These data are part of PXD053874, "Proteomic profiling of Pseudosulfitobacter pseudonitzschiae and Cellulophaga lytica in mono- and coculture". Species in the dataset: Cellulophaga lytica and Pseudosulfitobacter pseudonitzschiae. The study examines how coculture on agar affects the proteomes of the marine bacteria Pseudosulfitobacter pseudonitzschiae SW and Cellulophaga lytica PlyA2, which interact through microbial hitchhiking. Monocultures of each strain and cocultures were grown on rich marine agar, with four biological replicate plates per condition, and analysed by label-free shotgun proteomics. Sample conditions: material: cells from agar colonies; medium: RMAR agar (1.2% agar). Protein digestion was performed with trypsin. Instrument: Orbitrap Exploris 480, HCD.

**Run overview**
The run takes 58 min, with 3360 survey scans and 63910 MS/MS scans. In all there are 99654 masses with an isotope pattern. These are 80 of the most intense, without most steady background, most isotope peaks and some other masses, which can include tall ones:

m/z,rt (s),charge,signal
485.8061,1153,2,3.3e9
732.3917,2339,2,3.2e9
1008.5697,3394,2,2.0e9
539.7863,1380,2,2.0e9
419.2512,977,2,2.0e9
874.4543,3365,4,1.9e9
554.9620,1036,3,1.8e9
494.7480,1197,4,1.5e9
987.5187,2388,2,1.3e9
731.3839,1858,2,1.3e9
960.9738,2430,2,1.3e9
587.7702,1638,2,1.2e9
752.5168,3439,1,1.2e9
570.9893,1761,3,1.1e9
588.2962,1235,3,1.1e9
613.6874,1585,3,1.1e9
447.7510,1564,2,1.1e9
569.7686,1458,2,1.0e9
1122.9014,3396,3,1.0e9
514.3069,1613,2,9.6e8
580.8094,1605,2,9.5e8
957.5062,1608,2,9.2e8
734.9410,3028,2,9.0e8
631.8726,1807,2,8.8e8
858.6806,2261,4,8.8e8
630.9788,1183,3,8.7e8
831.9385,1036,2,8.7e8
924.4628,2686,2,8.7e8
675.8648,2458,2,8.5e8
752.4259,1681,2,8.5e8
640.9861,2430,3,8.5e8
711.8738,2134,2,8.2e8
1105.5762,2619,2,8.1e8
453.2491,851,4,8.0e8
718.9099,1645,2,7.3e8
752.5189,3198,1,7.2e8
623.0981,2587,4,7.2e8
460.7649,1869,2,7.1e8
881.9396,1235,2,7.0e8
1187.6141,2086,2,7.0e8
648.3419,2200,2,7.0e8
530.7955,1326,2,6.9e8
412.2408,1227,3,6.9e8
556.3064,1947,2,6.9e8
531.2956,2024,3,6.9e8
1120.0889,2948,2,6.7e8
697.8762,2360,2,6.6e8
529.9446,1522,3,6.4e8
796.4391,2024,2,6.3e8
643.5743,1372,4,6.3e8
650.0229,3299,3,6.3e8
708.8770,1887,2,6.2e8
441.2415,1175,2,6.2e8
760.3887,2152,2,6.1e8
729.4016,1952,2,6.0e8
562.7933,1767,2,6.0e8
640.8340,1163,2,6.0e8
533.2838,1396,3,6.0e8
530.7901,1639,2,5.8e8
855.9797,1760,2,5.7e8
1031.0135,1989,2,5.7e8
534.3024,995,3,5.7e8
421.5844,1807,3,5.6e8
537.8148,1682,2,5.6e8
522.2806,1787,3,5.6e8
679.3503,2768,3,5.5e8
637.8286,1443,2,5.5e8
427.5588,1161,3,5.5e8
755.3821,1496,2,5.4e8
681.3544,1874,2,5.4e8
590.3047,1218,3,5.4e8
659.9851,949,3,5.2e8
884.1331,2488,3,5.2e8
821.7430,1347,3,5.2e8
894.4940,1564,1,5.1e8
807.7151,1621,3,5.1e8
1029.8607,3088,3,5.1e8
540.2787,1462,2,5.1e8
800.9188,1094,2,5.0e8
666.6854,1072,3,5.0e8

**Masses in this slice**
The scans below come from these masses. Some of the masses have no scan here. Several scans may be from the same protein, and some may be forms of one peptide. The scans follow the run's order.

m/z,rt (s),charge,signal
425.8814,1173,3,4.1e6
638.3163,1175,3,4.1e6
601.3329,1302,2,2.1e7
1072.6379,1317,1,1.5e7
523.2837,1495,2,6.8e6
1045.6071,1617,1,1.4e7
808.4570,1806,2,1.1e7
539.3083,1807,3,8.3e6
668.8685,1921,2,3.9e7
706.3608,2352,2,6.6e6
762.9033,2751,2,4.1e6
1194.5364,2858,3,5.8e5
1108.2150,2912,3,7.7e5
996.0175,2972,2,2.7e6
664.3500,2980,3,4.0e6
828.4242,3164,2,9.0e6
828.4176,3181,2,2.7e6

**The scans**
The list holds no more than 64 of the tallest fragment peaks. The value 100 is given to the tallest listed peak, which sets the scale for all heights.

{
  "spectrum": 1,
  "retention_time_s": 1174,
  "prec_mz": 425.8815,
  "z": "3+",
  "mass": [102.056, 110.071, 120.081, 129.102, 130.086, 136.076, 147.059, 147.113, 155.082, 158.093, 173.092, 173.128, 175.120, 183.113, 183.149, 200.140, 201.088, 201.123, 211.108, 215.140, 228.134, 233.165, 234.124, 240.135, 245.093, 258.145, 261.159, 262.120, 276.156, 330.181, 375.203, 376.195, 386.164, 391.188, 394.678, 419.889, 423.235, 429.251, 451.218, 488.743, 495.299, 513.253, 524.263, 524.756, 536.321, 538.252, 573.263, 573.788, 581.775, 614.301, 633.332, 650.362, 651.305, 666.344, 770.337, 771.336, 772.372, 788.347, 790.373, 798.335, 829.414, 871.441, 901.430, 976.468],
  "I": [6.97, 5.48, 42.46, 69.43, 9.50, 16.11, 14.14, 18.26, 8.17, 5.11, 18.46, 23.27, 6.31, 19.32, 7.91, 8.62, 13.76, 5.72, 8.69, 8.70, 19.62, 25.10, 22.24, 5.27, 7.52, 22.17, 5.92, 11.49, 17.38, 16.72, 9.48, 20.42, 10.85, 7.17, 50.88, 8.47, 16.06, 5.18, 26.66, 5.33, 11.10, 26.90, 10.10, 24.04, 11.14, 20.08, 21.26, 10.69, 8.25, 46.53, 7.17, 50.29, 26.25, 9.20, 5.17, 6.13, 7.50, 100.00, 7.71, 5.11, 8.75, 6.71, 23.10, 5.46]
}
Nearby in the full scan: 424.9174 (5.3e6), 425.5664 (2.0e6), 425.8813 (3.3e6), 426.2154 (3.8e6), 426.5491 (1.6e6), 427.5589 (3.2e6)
Sequence: LNFIC[+71.0371]THNSR (confidence 90%)
Protein: Protein tyrosine phosphatase (Celly_0110, F0RFY5)
Fragment assignments:
y1	175.120
y3	376.195
y4	513.253
y5	614.301
y6	788.347
y6^2+	394.678
y7	901.430
y7^2+	451.218
y8^2+	524.756
y9^2+	581.775
b2	228.134
b3	375.203
y1-NH3	158.093
y6-H2O	770.337
y6-NH3^2+	386.164
y9-NH3^2+	573.263
b2-NH3	211.108
a2	200.140
int FI-CO	233.165
int NF-CO	234.124
int FI	261.159
int NF	262.120
immonium H	110.071
immonium F	120.081

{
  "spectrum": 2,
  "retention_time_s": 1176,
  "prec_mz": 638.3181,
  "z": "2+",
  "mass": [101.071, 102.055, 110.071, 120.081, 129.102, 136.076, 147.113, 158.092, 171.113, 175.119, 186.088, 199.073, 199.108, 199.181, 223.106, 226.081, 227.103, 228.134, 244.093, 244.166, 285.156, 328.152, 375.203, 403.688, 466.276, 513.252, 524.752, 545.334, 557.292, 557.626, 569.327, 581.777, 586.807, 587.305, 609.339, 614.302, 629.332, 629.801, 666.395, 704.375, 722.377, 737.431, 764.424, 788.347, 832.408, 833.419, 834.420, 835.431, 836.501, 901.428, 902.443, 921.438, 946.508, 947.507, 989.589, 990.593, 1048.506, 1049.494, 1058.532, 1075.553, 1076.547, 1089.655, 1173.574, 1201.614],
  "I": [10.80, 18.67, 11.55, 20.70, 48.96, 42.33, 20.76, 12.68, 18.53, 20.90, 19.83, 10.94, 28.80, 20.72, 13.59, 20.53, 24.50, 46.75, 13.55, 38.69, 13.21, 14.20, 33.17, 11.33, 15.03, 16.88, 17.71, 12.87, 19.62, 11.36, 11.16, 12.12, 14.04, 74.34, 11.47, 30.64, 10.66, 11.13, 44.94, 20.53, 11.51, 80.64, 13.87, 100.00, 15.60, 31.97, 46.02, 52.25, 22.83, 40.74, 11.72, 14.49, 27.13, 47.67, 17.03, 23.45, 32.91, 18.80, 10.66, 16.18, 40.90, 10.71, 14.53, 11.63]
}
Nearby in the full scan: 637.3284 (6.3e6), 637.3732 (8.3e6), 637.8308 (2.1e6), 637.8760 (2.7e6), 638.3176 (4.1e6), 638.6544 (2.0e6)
Same neutral mass as scan 1, in a different charge state and at about the same time. The peaks in common include scan 1's b3, y1, y4, y5, y6, y7, y8^2+ and y9^2+.
Sequence: LNFIC[+71.0371]THNSR (confidence 90%)
Protein: Protein tyrosine phosphatase (Celly_0110, F0RFY5)
Fragment assignments:
y1	175.119
y4	513.252
y5	614.302
y6	788.347
y7	901.428
y8	1048.506
y8^2+	524.752
y9^2+	581.777
b2	228.134
b3	375.203
y1-NH3	158.092
parent-NH3^2+	629.801
immonium H	110.071
immonium F	120.081

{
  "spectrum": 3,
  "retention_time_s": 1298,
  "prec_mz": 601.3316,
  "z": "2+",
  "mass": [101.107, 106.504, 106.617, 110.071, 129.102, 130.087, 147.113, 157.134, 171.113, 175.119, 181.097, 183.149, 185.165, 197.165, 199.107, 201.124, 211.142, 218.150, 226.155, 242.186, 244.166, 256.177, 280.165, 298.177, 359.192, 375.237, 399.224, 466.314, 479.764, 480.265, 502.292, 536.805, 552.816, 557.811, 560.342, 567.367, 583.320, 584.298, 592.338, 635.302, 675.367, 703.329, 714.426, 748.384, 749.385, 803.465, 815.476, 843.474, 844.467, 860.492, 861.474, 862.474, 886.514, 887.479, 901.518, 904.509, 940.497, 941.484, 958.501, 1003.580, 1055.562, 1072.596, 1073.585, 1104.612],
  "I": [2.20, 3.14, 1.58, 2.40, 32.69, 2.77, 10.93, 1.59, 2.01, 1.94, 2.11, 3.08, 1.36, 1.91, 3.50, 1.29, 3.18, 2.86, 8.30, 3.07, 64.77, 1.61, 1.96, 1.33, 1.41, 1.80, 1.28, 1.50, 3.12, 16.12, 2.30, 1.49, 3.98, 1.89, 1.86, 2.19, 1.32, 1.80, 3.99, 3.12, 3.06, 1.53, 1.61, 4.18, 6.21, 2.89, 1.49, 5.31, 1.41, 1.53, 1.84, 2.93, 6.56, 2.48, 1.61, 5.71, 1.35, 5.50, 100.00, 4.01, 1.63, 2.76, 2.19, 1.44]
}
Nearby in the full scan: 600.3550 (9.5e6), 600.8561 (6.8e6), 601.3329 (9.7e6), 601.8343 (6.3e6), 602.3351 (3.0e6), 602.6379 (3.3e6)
Sequence: RVPITFEDPK (confidence 99%)
Protein: Protein tyrosine phosphatase (Celly_0110, F0RFY5)
Fragment assignments:
y1	147.113
y2	244.166
y3	359.192
y5	635.302
b2	256.177
b4	466.314
b5	567.367
b6	714.426
b7	843.474
b8	958.501
b9	1055.562
y1-H2O	129.102
y1-NH3	130.087
y2-H2O	226.155
b8-H2O	940.497
b8-NH3	941.484
a7	815.476
int PI-CO	183.149
int PI	211.142
int PITFED	703.329
immonium K	101.107

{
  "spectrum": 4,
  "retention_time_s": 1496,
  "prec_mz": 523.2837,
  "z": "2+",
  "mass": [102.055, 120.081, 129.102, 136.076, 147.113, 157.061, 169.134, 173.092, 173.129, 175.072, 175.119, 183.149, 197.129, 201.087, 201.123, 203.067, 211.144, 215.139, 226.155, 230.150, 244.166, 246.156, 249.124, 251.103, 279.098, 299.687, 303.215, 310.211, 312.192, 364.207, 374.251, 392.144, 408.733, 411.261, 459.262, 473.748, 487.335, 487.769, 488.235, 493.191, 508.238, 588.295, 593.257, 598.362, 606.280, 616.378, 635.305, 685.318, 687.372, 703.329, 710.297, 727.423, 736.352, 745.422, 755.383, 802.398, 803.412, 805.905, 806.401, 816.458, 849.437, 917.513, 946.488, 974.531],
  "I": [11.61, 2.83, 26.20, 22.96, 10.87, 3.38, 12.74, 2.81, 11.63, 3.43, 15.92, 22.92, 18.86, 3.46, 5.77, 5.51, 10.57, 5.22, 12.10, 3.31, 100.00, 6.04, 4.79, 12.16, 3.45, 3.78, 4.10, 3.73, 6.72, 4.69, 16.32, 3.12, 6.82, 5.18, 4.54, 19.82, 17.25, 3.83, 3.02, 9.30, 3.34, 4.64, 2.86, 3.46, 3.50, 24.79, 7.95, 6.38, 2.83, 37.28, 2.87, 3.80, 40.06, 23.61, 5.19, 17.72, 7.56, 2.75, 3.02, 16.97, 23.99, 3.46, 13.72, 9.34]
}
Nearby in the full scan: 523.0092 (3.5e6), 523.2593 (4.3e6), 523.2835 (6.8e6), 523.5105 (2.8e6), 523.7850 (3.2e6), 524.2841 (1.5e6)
Relative to scan 3, the neutral mass is about 156.10 Da lighter. The peaks in common include scan 3's y1, y2 and y5. Moved by the same mass: scan 3's b4 to 310.211 (b3 here), b5 to 411.261 (b4 here), b7 to 687.372 (b6 here), b8 to 802.398 (b7 here).
Sequence: VPITFEDPK (confidence 99%)
Protein: Protein tyrosine phosphatase (Celly_0110, F0RFY5)
Fragment assignments:
y1	147.113
y2	244.166
y4	488.235
y5	635.305
y6	736.352
y7	849.437
y8	946.488
y8^2+	473.748
b2	197.129
b3	310.211
b4	411.261
b6	687.372
b7	802.398
y1-H2O	129.102
y2-H2O	226.155
a2	169.134
int PIT	312.192
int FED	392.144
int PITF	459.262
int TFED	493.191
int PITFED	703.329
immonium E	102.055
immonium F	120.081
Probably co-isolated: LSDYTKDYEGTAEEIAKR [z=4] - y1 175.119, b2 201.123, y2 303.215, y3 374.251, y4 487.335, y5 616.378, y6 745.422, y7 816.458, y9 974.531

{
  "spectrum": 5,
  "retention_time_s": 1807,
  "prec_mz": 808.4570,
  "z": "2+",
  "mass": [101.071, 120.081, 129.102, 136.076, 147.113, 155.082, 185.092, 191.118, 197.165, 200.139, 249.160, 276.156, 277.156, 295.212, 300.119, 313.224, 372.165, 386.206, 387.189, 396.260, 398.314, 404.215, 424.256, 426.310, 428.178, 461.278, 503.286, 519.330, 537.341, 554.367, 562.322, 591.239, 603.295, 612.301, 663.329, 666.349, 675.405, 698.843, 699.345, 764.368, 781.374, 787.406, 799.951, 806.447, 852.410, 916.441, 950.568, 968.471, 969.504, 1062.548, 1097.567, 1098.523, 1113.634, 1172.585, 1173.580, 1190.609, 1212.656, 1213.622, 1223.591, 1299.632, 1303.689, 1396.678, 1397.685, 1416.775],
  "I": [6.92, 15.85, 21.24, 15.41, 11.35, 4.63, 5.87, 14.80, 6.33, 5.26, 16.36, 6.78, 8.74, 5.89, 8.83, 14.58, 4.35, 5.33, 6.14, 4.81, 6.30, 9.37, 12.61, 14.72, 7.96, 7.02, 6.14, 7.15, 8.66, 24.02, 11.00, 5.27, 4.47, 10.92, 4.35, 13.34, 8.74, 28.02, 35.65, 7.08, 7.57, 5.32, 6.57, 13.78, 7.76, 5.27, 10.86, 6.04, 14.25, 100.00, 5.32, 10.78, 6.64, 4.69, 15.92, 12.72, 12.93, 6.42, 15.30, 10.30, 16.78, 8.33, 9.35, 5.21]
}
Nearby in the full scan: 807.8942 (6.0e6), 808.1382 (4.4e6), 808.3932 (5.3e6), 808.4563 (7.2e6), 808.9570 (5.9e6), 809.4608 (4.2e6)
Sequence: KAILQPLADYVQEK (confidence 99%)
Protein: Protein tyrosine phosphatase (Celly_0110, F0RFY5)
Fragment assignments:
y1	147.113
y2	276.156
y3	404.215
y4	503.286
y5	666.349
y6	781.374
y7	852.410
y9	1062.548
y10	1190.609
y11	1303.689
y12	1416.775
b2	200.139
b3	313.224
b4	426.310
b5	554.367
b9	950.568
b10	1113.634
y1-H2O	129.102
y3-H2O	386.206
y3-NH3	387.189
y10-H2O	1172.585
y10-NH3	1173.580
b3-H2O	295.212
b5-NH3	537.341
a4	398.314
parent-NH3^2+	799.951
immonium Q	101.071
immonium Y	136.076

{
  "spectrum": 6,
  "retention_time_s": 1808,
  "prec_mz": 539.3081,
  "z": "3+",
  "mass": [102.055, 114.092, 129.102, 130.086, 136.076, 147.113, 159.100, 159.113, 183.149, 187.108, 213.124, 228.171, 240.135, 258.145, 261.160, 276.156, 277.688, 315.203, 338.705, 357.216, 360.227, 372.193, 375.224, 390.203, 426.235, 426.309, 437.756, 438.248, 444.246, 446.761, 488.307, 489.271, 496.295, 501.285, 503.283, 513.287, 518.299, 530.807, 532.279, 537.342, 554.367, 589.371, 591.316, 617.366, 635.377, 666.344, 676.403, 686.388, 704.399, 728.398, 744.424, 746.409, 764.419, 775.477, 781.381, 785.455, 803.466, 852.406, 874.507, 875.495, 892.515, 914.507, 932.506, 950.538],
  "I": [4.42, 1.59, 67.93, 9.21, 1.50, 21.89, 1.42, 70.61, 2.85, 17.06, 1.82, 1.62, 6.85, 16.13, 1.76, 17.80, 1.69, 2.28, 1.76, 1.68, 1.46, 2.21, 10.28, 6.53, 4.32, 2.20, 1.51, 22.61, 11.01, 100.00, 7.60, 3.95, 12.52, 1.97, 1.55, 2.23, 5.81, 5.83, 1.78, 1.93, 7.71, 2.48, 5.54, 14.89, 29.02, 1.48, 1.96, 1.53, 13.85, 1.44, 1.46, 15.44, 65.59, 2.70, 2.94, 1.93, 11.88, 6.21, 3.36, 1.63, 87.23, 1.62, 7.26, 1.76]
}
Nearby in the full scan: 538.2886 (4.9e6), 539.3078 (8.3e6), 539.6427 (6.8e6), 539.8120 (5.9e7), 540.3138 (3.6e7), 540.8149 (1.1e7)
The same neutral mass as scan 5, at another charge and at about the same time. Recurring here: that scan's b4, b5, y1, y2, y4, y5, y6 and y7.
Sequence: KAILQPLADYVQEK (confidence 85%) or KAILQPLADYQVEK (confidence 5%)
Protein: Protein tyrosine phosphatase (Celly_0110, F0RFY5)
Fragment assignments, assuming the first:
y1	147.113
y2	276.156
y4	503.283
y5	666.344
y6	781.381
y7	852.406
b4	426.309
b5	554.367
b5^2+	277.688
y1-H2O	129.102
y1-NH3	130.086
y2-H2O	258.145
b5-NH3	537.342
immonium E	102.055
immonium Y	136.076

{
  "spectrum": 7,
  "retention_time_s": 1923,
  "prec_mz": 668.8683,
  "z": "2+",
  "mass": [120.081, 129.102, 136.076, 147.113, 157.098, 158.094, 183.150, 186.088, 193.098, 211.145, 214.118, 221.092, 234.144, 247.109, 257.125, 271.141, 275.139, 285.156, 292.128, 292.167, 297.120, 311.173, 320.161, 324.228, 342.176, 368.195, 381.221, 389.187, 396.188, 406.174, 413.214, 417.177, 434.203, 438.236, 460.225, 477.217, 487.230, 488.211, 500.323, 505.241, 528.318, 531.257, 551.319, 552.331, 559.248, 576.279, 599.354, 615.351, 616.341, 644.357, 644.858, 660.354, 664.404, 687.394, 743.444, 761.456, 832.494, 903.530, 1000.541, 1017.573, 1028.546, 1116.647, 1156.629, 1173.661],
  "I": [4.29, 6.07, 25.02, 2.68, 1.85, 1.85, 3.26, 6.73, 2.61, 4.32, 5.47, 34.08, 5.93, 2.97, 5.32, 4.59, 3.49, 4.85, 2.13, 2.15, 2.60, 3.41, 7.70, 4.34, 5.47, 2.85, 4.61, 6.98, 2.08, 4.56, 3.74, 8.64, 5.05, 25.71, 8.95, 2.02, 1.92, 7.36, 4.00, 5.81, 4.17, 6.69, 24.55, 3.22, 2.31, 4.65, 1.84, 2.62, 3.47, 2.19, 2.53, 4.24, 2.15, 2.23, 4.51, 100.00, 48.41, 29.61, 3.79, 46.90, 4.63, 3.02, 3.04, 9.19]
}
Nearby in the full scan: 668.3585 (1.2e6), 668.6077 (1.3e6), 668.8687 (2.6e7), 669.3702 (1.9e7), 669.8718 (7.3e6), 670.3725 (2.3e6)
Sequence: YGVNAAPIIGFSK (confidence 99%)
Protein: Protein tyrosine phosphatase (Celly_0110, F0RFY5)
Fragment assignments:
y1	147.113
y2	234.144
y4	438.236
y5	551.319
y6	664.404
y7	761.456
y8	832.494
y9	903.530
y10	1017.573
y11	1116.647
y12	1173.661
b2	221.092
b3	320.161
b4	434.203
b5	505.241
b6	576.279
y1-H2O	129.102
y7-H2O	743.444
y10-NH3	1000.541
y12-NH3	1156.629
b4-NH3	417.177
b5-H2O	487.230
b5-NH3	488.211
b6-NH3	559.248
a2	193.098
a3	292.167
parent-NH3^2+	660.354
int GV	157.098
int NA-CO	158.094
int PI-CO	183.150
int NA	186.088
int PI	211.145
int VN	214.118
int NAA	257.125
int GVN	271.141
int VNA	285.156
int GFS	292.128
int PII	324.228
int GVNA	342.176
int PIIGF	528.318
int PIIGFS	615.351
immonium F	120.081
immonium Y	136.076

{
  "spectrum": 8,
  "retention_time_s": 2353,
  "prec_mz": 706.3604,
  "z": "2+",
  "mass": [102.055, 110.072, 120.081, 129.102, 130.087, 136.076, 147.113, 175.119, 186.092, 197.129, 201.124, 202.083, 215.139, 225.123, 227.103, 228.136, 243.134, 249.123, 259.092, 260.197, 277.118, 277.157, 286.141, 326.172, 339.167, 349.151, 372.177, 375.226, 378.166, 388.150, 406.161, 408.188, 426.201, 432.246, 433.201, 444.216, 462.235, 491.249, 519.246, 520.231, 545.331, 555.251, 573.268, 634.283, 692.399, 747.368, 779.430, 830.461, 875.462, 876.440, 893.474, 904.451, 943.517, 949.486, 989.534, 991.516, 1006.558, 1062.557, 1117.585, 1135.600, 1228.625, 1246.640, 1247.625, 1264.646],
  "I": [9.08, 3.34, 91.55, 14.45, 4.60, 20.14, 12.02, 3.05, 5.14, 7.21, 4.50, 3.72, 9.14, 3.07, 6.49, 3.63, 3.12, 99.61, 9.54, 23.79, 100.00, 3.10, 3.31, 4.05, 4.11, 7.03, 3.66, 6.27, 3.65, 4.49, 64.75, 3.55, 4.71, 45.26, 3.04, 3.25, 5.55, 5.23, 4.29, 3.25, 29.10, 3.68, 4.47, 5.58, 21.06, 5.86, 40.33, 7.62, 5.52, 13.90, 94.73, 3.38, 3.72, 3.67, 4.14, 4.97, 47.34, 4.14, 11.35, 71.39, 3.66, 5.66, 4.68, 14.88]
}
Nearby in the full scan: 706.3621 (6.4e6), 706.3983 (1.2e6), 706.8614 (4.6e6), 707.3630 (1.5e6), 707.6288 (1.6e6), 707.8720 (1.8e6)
Sequence: FEEINSFIGDLK (confidence 99%)
Protein: Protein tyrosine phosphatase (Celly_0110, F0RFY5)
Fragment assignments:
y1	147.113
y2	260.197
y3	375.226
y4	432.246
y5	545.331
y6	692.399
y7	779.430
y8	893.474
y9	1006.558
y10	1135.600
y11	1264.646
b2	277.118
b3	406.161
b4	519.246
y1-H2O	129.102
y1-NH3	130.087
y8-H2O	875.462
y8-NH3	876.440
y9-NH3	989.534
y10-H2O	1117.585
y11-H2O	1246.640
y11-NH3	1247.625
b3-H2O	388.150
a2	249.123
a3	378.166
a4	491.249
int NS	202.083
int EI-CO	215.139
int EI-H2O	225.123
int IN	228.136
int EI	243.134
int EE	259.092
int IGD	286.141
int NSF	349.151
int EEI	372.177
int INSF	462.235
immonium E	102.055
immonium F	120.081

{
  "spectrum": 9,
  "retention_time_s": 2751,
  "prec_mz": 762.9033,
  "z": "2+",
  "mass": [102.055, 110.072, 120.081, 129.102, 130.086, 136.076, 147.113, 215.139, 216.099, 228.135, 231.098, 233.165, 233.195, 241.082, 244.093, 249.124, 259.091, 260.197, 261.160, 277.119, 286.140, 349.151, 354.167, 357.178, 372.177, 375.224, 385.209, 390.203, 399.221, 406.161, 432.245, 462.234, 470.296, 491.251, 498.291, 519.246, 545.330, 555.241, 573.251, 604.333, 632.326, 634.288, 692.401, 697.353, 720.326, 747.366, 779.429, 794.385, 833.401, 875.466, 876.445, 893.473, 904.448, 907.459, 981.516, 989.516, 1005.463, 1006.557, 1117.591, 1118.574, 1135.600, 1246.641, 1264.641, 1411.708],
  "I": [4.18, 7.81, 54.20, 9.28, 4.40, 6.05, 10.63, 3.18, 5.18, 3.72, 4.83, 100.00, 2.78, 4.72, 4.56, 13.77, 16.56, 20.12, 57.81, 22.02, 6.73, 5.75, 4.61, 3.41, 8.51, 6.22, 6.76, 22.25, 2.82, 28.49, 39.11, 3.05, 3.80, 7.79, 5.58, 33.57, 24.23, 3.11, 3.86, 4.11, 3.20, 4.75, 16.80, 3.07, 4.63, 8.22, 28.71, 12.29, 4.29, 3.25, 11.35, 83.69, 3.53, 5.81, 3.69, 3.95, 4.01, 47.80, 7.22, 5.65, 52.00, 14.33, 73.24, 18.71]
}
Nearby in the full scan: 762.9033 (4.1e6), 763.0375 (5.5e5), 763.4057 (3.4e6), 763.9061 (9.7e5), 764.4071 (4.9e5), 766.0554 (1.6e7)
Compared with scan 8, this peptide measures about 113.09 Da heavier. Recurring here: that scan's y4, y5, y6, y7, y8, y9, y10 and y11. Moved by the same mass: that scan's b2 to 390.203 (b3 here), b3 to 519.246 (b4 here), b4 to 632.326 (b5 here).
Sequence: IFEEINSFIGDLK (confidence 99%)
Protein: Protein tyrosine phosphatase (Celly_0110, F0RFY5)
Fragment assignments:
y1	147.113
y2	260.197
y3	375.224
y4	432.245
y5	545.330
y6	692.401
y7	779.429
y8	893.473
y9	1006.557
y10	1135.600
y11	1264.641
y12	1411.708
b2	261.160
b3	390.203
b4	519.246
b5	632.326
b7	833.401
y1-H2O	129.102
y1-NH3	130.086
y8-H2O	875.466
y8-NH3	876.445
y10-H2O	1117.591
y10-NH3	1118.574
y11-H2O	1246.641
y12-H2O^2+	697.353
a2	233.165
a4	491.251
a5	604.333
int IN	228.135
int EE-CO	231.098
int EE-H2O	241.082
int FE-CO	249.124
int EE	259.091
int FE	277.119
int IGD	286.140
int NSF	349.151
int EEI-H2O	354.167
int EIN	357.178
int EEI	372.177
int IGDL	399.221
int FEE	406.161
int INSF	462.234
immonium E	102.055
immonium F	120.081

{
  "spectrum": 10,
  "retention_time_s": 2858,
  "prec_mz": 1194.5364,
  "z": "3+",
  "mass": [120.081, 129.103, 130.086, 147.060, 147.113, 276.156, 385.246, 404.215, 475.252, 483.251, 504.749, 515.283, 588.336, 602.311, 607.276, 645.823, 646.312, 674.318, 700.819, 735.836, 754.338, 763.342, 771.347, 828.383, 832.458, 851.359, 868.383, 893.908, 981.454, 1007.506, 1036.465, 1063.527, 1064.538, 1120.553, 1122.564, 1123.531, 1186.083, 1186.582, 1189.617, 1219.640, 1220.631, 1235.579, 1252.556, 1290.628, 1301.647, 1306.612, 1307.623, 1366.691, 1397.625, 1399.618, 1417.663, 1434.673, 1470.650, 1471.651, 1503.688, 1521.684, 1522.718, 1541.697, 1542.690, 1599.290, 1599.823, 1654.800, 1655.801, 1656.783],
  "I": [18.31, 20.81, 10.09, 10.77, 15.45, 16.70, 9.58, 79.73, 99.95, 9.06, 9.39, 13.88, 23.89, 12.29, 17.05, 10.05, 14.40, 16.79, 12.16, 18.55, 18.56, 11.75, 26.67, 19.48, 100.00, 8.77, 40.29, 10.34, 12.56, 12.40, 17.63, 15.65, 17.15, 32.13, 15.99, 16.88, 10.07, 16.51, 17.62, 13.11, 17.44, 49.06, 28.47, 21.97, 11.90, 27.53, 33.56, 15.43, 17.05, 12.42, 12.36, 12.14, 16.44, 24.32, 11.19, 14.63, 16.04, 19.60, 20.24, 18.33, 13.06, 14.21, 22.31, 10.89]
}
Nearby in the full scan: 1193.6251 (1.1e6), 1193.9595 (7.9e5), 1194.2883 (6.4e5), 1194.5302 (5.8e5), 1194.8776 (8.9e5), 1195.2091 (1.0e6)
Sequence: KYDAEFNPASEFAAIMTC[+71.0371]SQADGGC[+71.0371]PFIAGAEK (confidence 90%)
Protein: Protein tyrosine phosphatase (Celly_0110, F0RFY5)
Fragment assignments:
y1	147.113
y2	276.156
y4	404.215
y5	475.252
y6	588.336
y8	832.458
y10	1063.527
y11	1120.553
y12	1235.579
y13	1306.612
y14	1434.673
y15	1521.684
b5	607.276
b6	754.338
b7	868.383
b9	1036.465
b11	1252.556
b12	1399.618
b13	1470.650
b13^2+	735.836
b14	1541.697
b14^2+	771.347
b15	1654.800
y1-H2O	129.103
y1-NH3	130.086
y14-NH3	1417.663
y15-H2O	1503.688
b7-NH3	851.359
immonium F	120.081
y10 M+1	1064.538
y13 M+1	1307.623
b13 M+1	1471.651
b14 M+1	1542.690
b15 M+1	1655.801

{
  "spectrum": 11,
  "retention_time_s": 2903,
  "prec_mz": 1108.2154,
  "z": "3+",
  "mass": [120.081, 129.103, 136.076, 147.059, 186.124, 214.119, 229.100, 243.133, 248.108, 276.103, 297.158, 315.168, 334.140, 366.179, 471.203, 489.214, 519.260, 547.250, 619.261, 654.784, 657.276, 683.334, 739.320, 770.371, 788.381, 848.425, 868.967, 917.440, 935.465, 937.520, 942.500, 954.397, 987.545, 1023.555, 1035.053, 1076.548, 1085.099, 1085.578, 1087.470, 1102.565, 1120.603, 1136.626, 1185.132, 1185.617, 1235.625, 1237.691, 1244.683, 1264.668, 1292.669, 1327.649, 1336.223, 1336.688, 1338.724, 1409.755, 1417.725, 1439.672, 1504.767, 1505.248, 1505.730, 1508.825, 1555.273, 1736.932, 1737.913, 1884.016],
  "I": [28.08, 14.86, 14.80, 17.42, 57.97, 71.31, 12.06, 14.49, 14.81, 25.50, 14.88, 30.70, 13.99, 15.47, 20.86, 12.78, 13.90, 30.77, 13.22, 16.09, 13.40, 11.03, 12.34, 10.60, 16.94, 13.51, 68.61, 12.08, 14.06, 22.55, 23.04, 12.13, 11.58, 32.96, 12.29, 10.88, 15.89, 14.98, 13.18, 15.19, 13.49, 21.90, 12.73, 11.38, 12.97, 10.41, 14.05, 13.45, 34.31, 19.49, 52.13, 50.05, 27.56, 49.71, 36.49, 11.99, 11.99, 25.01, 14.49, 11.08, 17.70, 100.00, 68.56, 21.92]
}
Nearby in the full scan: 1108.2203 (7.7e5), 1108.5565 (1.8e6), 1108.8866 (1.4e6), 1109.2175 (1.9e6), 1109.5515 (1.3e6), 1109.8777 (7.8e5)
Sequence: NVTC[+71.0371]YSGGTEATALFPMVATTLSNTGFKIEK (confidence 90%)
Protein: Protein tyrosine phosphatase (Celly_0110, F0RFY5)
Fragment assignments:
y9	1023.555
y10	1136.626
y11	1237.691
y12	1338.724
y13	1409.755
y14	1508.825
y16	1736.932
y16^2+	868.967
y17	1884.016
y17^2+	942.500
y20^2+	1085.099
y21^2+	1120.603
y22^2+	1185.132
y23^2+	1235.625
y25^2+	1292.669
y27^2+	1417.725
y28^2+	1504.767
y29^2+	1555.273
b2	214.119
b3	315.168
b4	489.214
b6	739.320
b9	954.397
b14	1439.672
y1-H2O	129.103
y26-NH3^2+	1327.649
b3-H2O	297.158
b4-H2O	471.203
a2	186.124
int PM	229.100
int IE	243.133
int TC[+71.0371]-CO	248.108
int TC[+71.0371]	276.103
immonium F	120.081
immonium Y	136.076

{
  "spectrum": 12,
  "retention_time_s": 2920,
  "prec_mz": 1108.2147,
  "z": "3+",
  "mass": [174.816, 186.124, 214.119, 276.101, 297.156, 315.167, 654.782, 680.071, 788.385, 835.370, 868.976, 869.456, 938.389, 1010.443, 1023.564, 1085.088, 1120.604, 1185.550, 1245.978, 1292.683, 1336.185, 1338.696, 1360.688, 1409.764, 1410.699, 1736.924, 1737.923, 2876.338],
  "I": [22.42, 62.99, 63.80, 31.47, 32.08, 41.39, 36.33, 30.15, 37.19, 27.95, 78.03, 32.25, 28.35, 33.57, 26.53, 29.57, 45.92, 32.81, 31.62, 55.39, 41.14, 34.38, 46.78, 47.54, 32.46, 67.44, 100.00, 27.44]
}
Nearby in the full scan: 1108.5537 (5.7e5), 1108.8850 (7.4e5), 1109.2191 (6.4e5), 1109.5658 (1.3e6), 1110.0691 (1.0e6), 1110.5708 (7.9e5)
Same precursor as scan 11 and at about the same time. Shared peaks include scan 11's b3, y9, y13, y16, y16^2+, y20^2+, y21^2+ and y25^2+.
Sequence: NVTC[+71.0371]YSGGTEATALFPMVATTLSNTGFKIEK (confidence 90%)
Protein: Protein tyrosine phosphatase (Celly_0110, F0RFY5)
Fragment assignments:
y9	1023.564
y13	1409.764
y16	1736.924
y16^2+	868.976
y20^2+	1085.088
y21^2+	1120.604
y25^2+	1292.683
y26^2+	1336.185
b2	214.119
b3	315.167
b3-H2O	297.156
a2	186.124
int TC[+71.0371]	276.101
y16 M+1	1737.923

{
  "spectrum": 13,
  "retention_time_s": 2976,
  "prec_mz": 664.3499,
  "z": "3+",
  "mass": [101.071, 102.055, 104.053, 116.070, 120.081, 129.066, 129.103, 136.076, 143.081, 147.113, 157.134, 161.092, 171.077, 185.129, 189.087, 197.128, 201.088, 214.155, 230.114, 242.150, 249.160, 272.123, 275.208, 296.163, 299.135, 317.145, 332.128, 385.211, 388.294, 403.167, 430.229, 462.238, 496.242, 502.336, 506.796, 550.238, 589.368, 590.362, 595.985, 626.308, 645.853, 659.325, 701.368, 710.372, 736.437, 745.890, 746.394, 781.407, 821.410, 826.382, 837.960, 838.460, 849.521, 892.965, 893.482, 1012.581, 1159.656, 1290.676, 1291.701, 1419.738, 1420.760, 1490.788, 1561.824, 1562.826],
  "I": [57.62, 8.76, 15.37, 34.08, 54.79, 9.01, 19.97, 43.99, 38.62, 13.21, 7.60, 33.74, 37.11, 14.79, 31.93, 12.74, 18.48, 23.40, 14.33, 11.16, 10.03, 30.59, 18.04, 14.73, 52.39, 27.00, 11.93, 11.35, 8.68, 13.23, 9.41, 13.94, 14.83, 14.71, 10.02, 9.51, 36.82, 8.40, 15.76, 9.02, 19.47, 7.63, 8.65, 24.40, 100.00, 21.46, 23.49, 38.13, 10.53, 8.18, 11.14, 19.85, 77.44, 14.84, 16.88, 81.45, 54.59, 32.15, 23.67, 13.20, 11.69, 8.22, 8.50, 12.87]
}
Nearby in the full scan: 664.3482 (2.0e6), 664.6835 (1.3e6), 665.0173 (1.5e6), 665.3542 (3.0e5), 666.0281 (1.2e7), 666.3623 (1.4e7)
Sequence: STQIAAEMFYIFSNIKK (confidence 99%)
Protein: Protein tyrosine phosphatase (Celly_0110, F0RFY5)
Fragment assignments:
y1	147.113
y2	275.208
y3	388.294
y4	502.336
y5	589.368
y6	736.437
y7	849.521
y8	1012.581
y8^2+	506.796
y9	1159.656
y10	1290.676
y10^2+	645.853
y11	1419.738
y11^2+	710.372
y12	1490.788
y12^2+	745.890
y13	1561.824
y13^2+	781.407
y14^2+	837.960
b2	189.087
b3	317.145
b4	430.229
y1-H2O	129.103
y11-H2O^2+	701.368
y15-H2O^2+	892.965
y15-NH3^2+	893.482
b2-H2O	171.077
b3-H2O	299.135
a2	161.092
int AA	143.081
int IA-CO	157.134
int IA	185.129
int AE	201.088
int QI-CO	214.155
int TQ	230.114
int QI	242.150
int AAE	272.123
int AEM	332.128
int IAAE	385.211
int AAEM	403.167
int IFSN	462.238
immonium Q	101.071
immonium E	102.055
immonium M	104.053
immonium F	120.081
immonium Y	136.076
y12^2+ M+1	746.394
y14^2+ M+1	838.460
y13 M+1	1562.826

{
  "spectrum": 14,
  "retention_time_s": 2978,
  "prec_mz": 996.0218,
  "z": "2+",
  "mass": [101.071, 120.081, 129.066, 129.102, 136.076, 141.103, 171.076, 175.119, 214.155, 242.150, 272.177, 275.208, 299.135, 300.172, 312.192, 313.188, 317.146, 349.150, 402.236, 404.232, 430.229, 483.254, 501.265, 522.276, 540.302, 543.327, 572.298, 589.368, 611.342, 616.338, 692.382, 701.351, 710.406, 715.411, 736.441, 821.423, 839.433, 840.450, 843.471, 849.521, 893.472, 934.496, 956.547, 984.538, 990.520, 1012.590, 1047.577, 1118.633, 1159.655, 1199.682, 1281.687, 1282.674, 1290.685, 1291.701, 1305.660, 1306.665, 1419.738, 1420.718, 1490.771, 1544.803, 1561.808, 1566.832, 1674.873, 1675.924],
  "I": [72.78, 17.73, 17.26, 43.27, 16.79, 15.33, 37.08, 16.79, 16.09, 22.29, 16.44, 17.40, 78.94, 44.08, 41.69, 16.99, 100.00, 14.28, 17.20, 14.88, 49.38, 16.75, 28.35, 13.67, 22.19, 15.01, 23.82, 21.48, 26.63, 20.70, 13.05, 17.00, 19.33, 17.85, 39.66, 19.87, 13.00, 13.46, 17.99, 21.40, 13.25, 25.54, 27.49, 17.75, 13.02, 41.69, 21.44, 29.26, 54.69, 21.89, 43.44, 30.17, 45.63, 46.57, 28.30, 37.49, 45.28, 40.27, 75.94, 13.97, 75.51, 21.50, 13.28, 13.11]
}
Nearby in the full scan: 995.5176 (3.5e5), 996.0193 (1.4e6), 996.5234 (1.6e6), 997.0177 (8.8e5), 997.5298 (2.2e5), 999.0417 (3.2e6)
The same neutral mass as scan 13, in a different charge state and at about the same time. The peaks in common include scan 13's y6, y7, y8, y9, y10, y11, y12 and y13.
Sequence: STQIAAEMFYIFSNIKK (confidence 99%)
Protein: Protein tyrosine phosphatase (Celly_0110, F0RFY5)
Fragment assignments:
y2	275.208
y5	589.368
y6	736.441
y7	849.521
y8	1012.590
y9	1159.655
y10	1290.685
y11	1419.738
y12	1490.771
y13	1561.808
b3	317.146
b4	430.229
b5	501.265
b6	572.298
b7	701.351
y1-H2O	129.102
y13-NH3	1544.803
y15-NH3^2+	893.472
b2-H2O	171.076
b3-H2O	299.135
b5-H2O	483.254
a4	402.236
int QI-CO	214.155
int QI	242.150
int QIA	313.188
int FSN	349.150
immonium Q	101.071
immonium F	120.081
immonium Y	136.076
Probably co-isolated: TPIIDAVYAILYDGKNPK [z=2] - b3 312.192, b5 540.302, y5 543.327, b6 611.342, b7 710.406, y8 934.496, y11 1281.687

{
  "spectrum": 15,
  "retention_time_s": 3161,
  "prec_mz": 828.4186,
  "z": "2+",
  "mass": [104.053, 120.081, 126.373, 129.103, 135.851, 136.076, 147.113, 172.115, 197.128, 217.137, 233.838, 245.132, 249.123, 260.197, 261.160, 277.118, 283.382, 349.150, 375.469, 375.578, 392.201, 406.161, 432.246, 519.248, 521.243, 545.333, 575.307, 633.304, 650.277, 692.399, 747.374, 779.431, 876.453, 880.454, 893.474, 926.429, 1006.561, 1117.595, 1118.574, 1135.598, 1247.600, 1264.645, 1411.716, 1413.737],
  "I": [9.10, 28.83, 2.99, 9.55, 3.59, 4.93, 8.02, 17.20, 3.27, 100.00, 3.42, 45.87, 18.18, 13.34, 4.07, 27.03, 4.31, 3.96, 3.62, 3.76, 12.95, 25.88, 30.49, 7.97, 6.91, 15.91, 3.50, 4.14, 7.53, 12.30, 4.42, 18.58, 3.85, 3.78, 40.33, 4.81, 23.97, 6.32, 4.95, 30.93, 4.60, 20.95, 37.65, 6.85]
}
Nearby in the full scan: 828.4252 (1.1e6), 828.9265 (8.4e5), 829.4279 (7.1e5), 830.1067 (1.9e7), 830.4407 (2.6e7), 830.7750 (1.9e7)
Against scan 9, the neutral mass is about 131.03 Da heavier. The peaks in common include that scan's y5, y6, y7, y8, y9, y10, y11 and y12. Shifted by that mass: that scan's b2 to 392.201 (b3 here), b3 to 521.243 (b4 here).
Sequence: MIFEEINSFIGDLK (confidence 90%)
Protein: Protein tyrosine phosphatase (Celly_0110, F0RFY5)
Fragment assignments:
y1	147.113
y2	260.197
y4	432.246
y5	545.333
y6	692.399
y7	779.431
y8	893.474
y9	1006.561
y10	1135.598
y11	1264.645
y12	1411.716
b2	245.132
b3	392.201
b4	521.243
y1-H2O	129.103
y8-NH3	876.453
y10-H2O	1117.595
y10-NH3	1118.574
a2	217.137
int FE-CO	249.123
int IF	261.160
int FE	277.118
int NSF	349.150
int FEE	406.161
int IFEE	519.248
immonium M	104.053
immonium F	120.081

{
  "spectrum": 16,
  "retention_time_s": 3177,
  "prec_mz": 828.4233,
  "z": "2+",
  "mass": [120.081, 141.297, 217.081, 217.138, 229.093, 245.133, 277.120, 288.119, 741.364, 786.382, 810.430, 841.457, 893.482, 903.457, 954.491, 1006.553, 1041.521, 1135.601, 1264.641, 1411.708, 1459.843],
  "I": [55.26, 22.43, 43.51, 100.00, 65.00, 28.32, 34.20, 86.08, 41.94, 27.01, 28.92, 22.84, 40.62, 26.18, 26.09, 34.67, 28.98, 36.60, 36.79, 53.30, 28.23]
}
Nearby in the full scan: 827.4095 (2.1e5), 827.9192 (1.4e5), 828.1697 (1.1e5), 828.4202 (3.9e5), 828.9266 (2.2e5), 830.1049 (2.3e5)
Same precursor as scan 15 and at about the same time. The peaks in common include that scan's b2, y8, y9, y10, y11 and y12.
Sequence: MIFEEINSFIGDLK (confidence 90%)
Protein: Protein tyrosine phosphatase (Celly_0110, F0RFY5)
Fragment assignments:
y8	893.482
y9	1006.553
y10	1135.601
y11	1264.641
y12	1411.708
b2	245.133
a2	217.138
int FE	277.120
immonium F	120.081

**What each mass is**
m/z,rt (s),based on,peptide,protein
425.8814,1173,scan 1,LNFIC[+71.0371]THNSR,Protein tyrosine phosphatase (F0RFY5)
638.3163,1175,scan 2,LNFIC[+71.0371]THNSR,Protein tyrosine phosphatase (F0RFY5)
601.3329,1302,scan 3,RVPITFEDPK,Protein tyrosine phosphatase (F0RFY5)
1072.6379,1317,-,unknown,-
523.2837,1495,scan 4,VPITFEDPK,Protein tyrosine phosphatase (F0RFY5)
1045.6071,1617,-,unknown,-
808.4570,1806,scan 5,KAILQPLADYVQEK,Protein tyrosine phosphatase (F0RFY5)
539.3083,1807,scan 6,KAILQPLADYVQEK,Protein tyrosine phosphatase (F0RFY5)
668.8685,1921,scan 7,YGVNAAPIIGFSK,Protein tyrosine phosphatase (F0RFY5)
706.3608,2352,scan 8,FEEINSFIGDLK,Protein tyrosine phosphatase (F0RFY5)
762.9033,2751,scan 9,IFEEINSFIGDLK,Protein tyrosine phosphatase (F0RFY5)
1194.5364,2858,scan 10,KYDAEFNPASEFAAIMTC[+71.0371]SQADGGC[+71.0371]PFIAGAEK,Protein tyrosine phosphatase (F0RFY5)
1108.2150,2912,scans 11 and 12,NVTC[+71.0371]YSGGTEATALFPMVATTLSNTGFKIEK,Protein tyrosine phosphatase (F0RFY5)
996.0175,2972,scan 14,STQIAAEMFYIFSNIKK,Protein tyrosine phosphatase (F0RFY5)
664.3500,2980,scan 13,STQIAAEMFYIFSNIKK,Protein tyrosine phosphatase (F0RFY5)
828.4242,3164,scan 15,MIFEEINSFIGDLK,Protein tyrosine phosphatase (F0RFY5)
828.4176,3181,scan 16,MIFEEINSFIGDLK,Protein tyrosine phosphatase (F0RFY5)

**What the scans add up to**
- Scans 1, 2, 3, 4, 5, 6, 7, 8, 9, 10, 11, 12, 13, 14, 15 and 16: 11 peptides of Protein tyrosine phosphatase (Celly_0110, F0RFY5). These scans cover residues 1-14, 23-36, 45-54, 74-104, 117-172 and 188-204 of its 204 residues.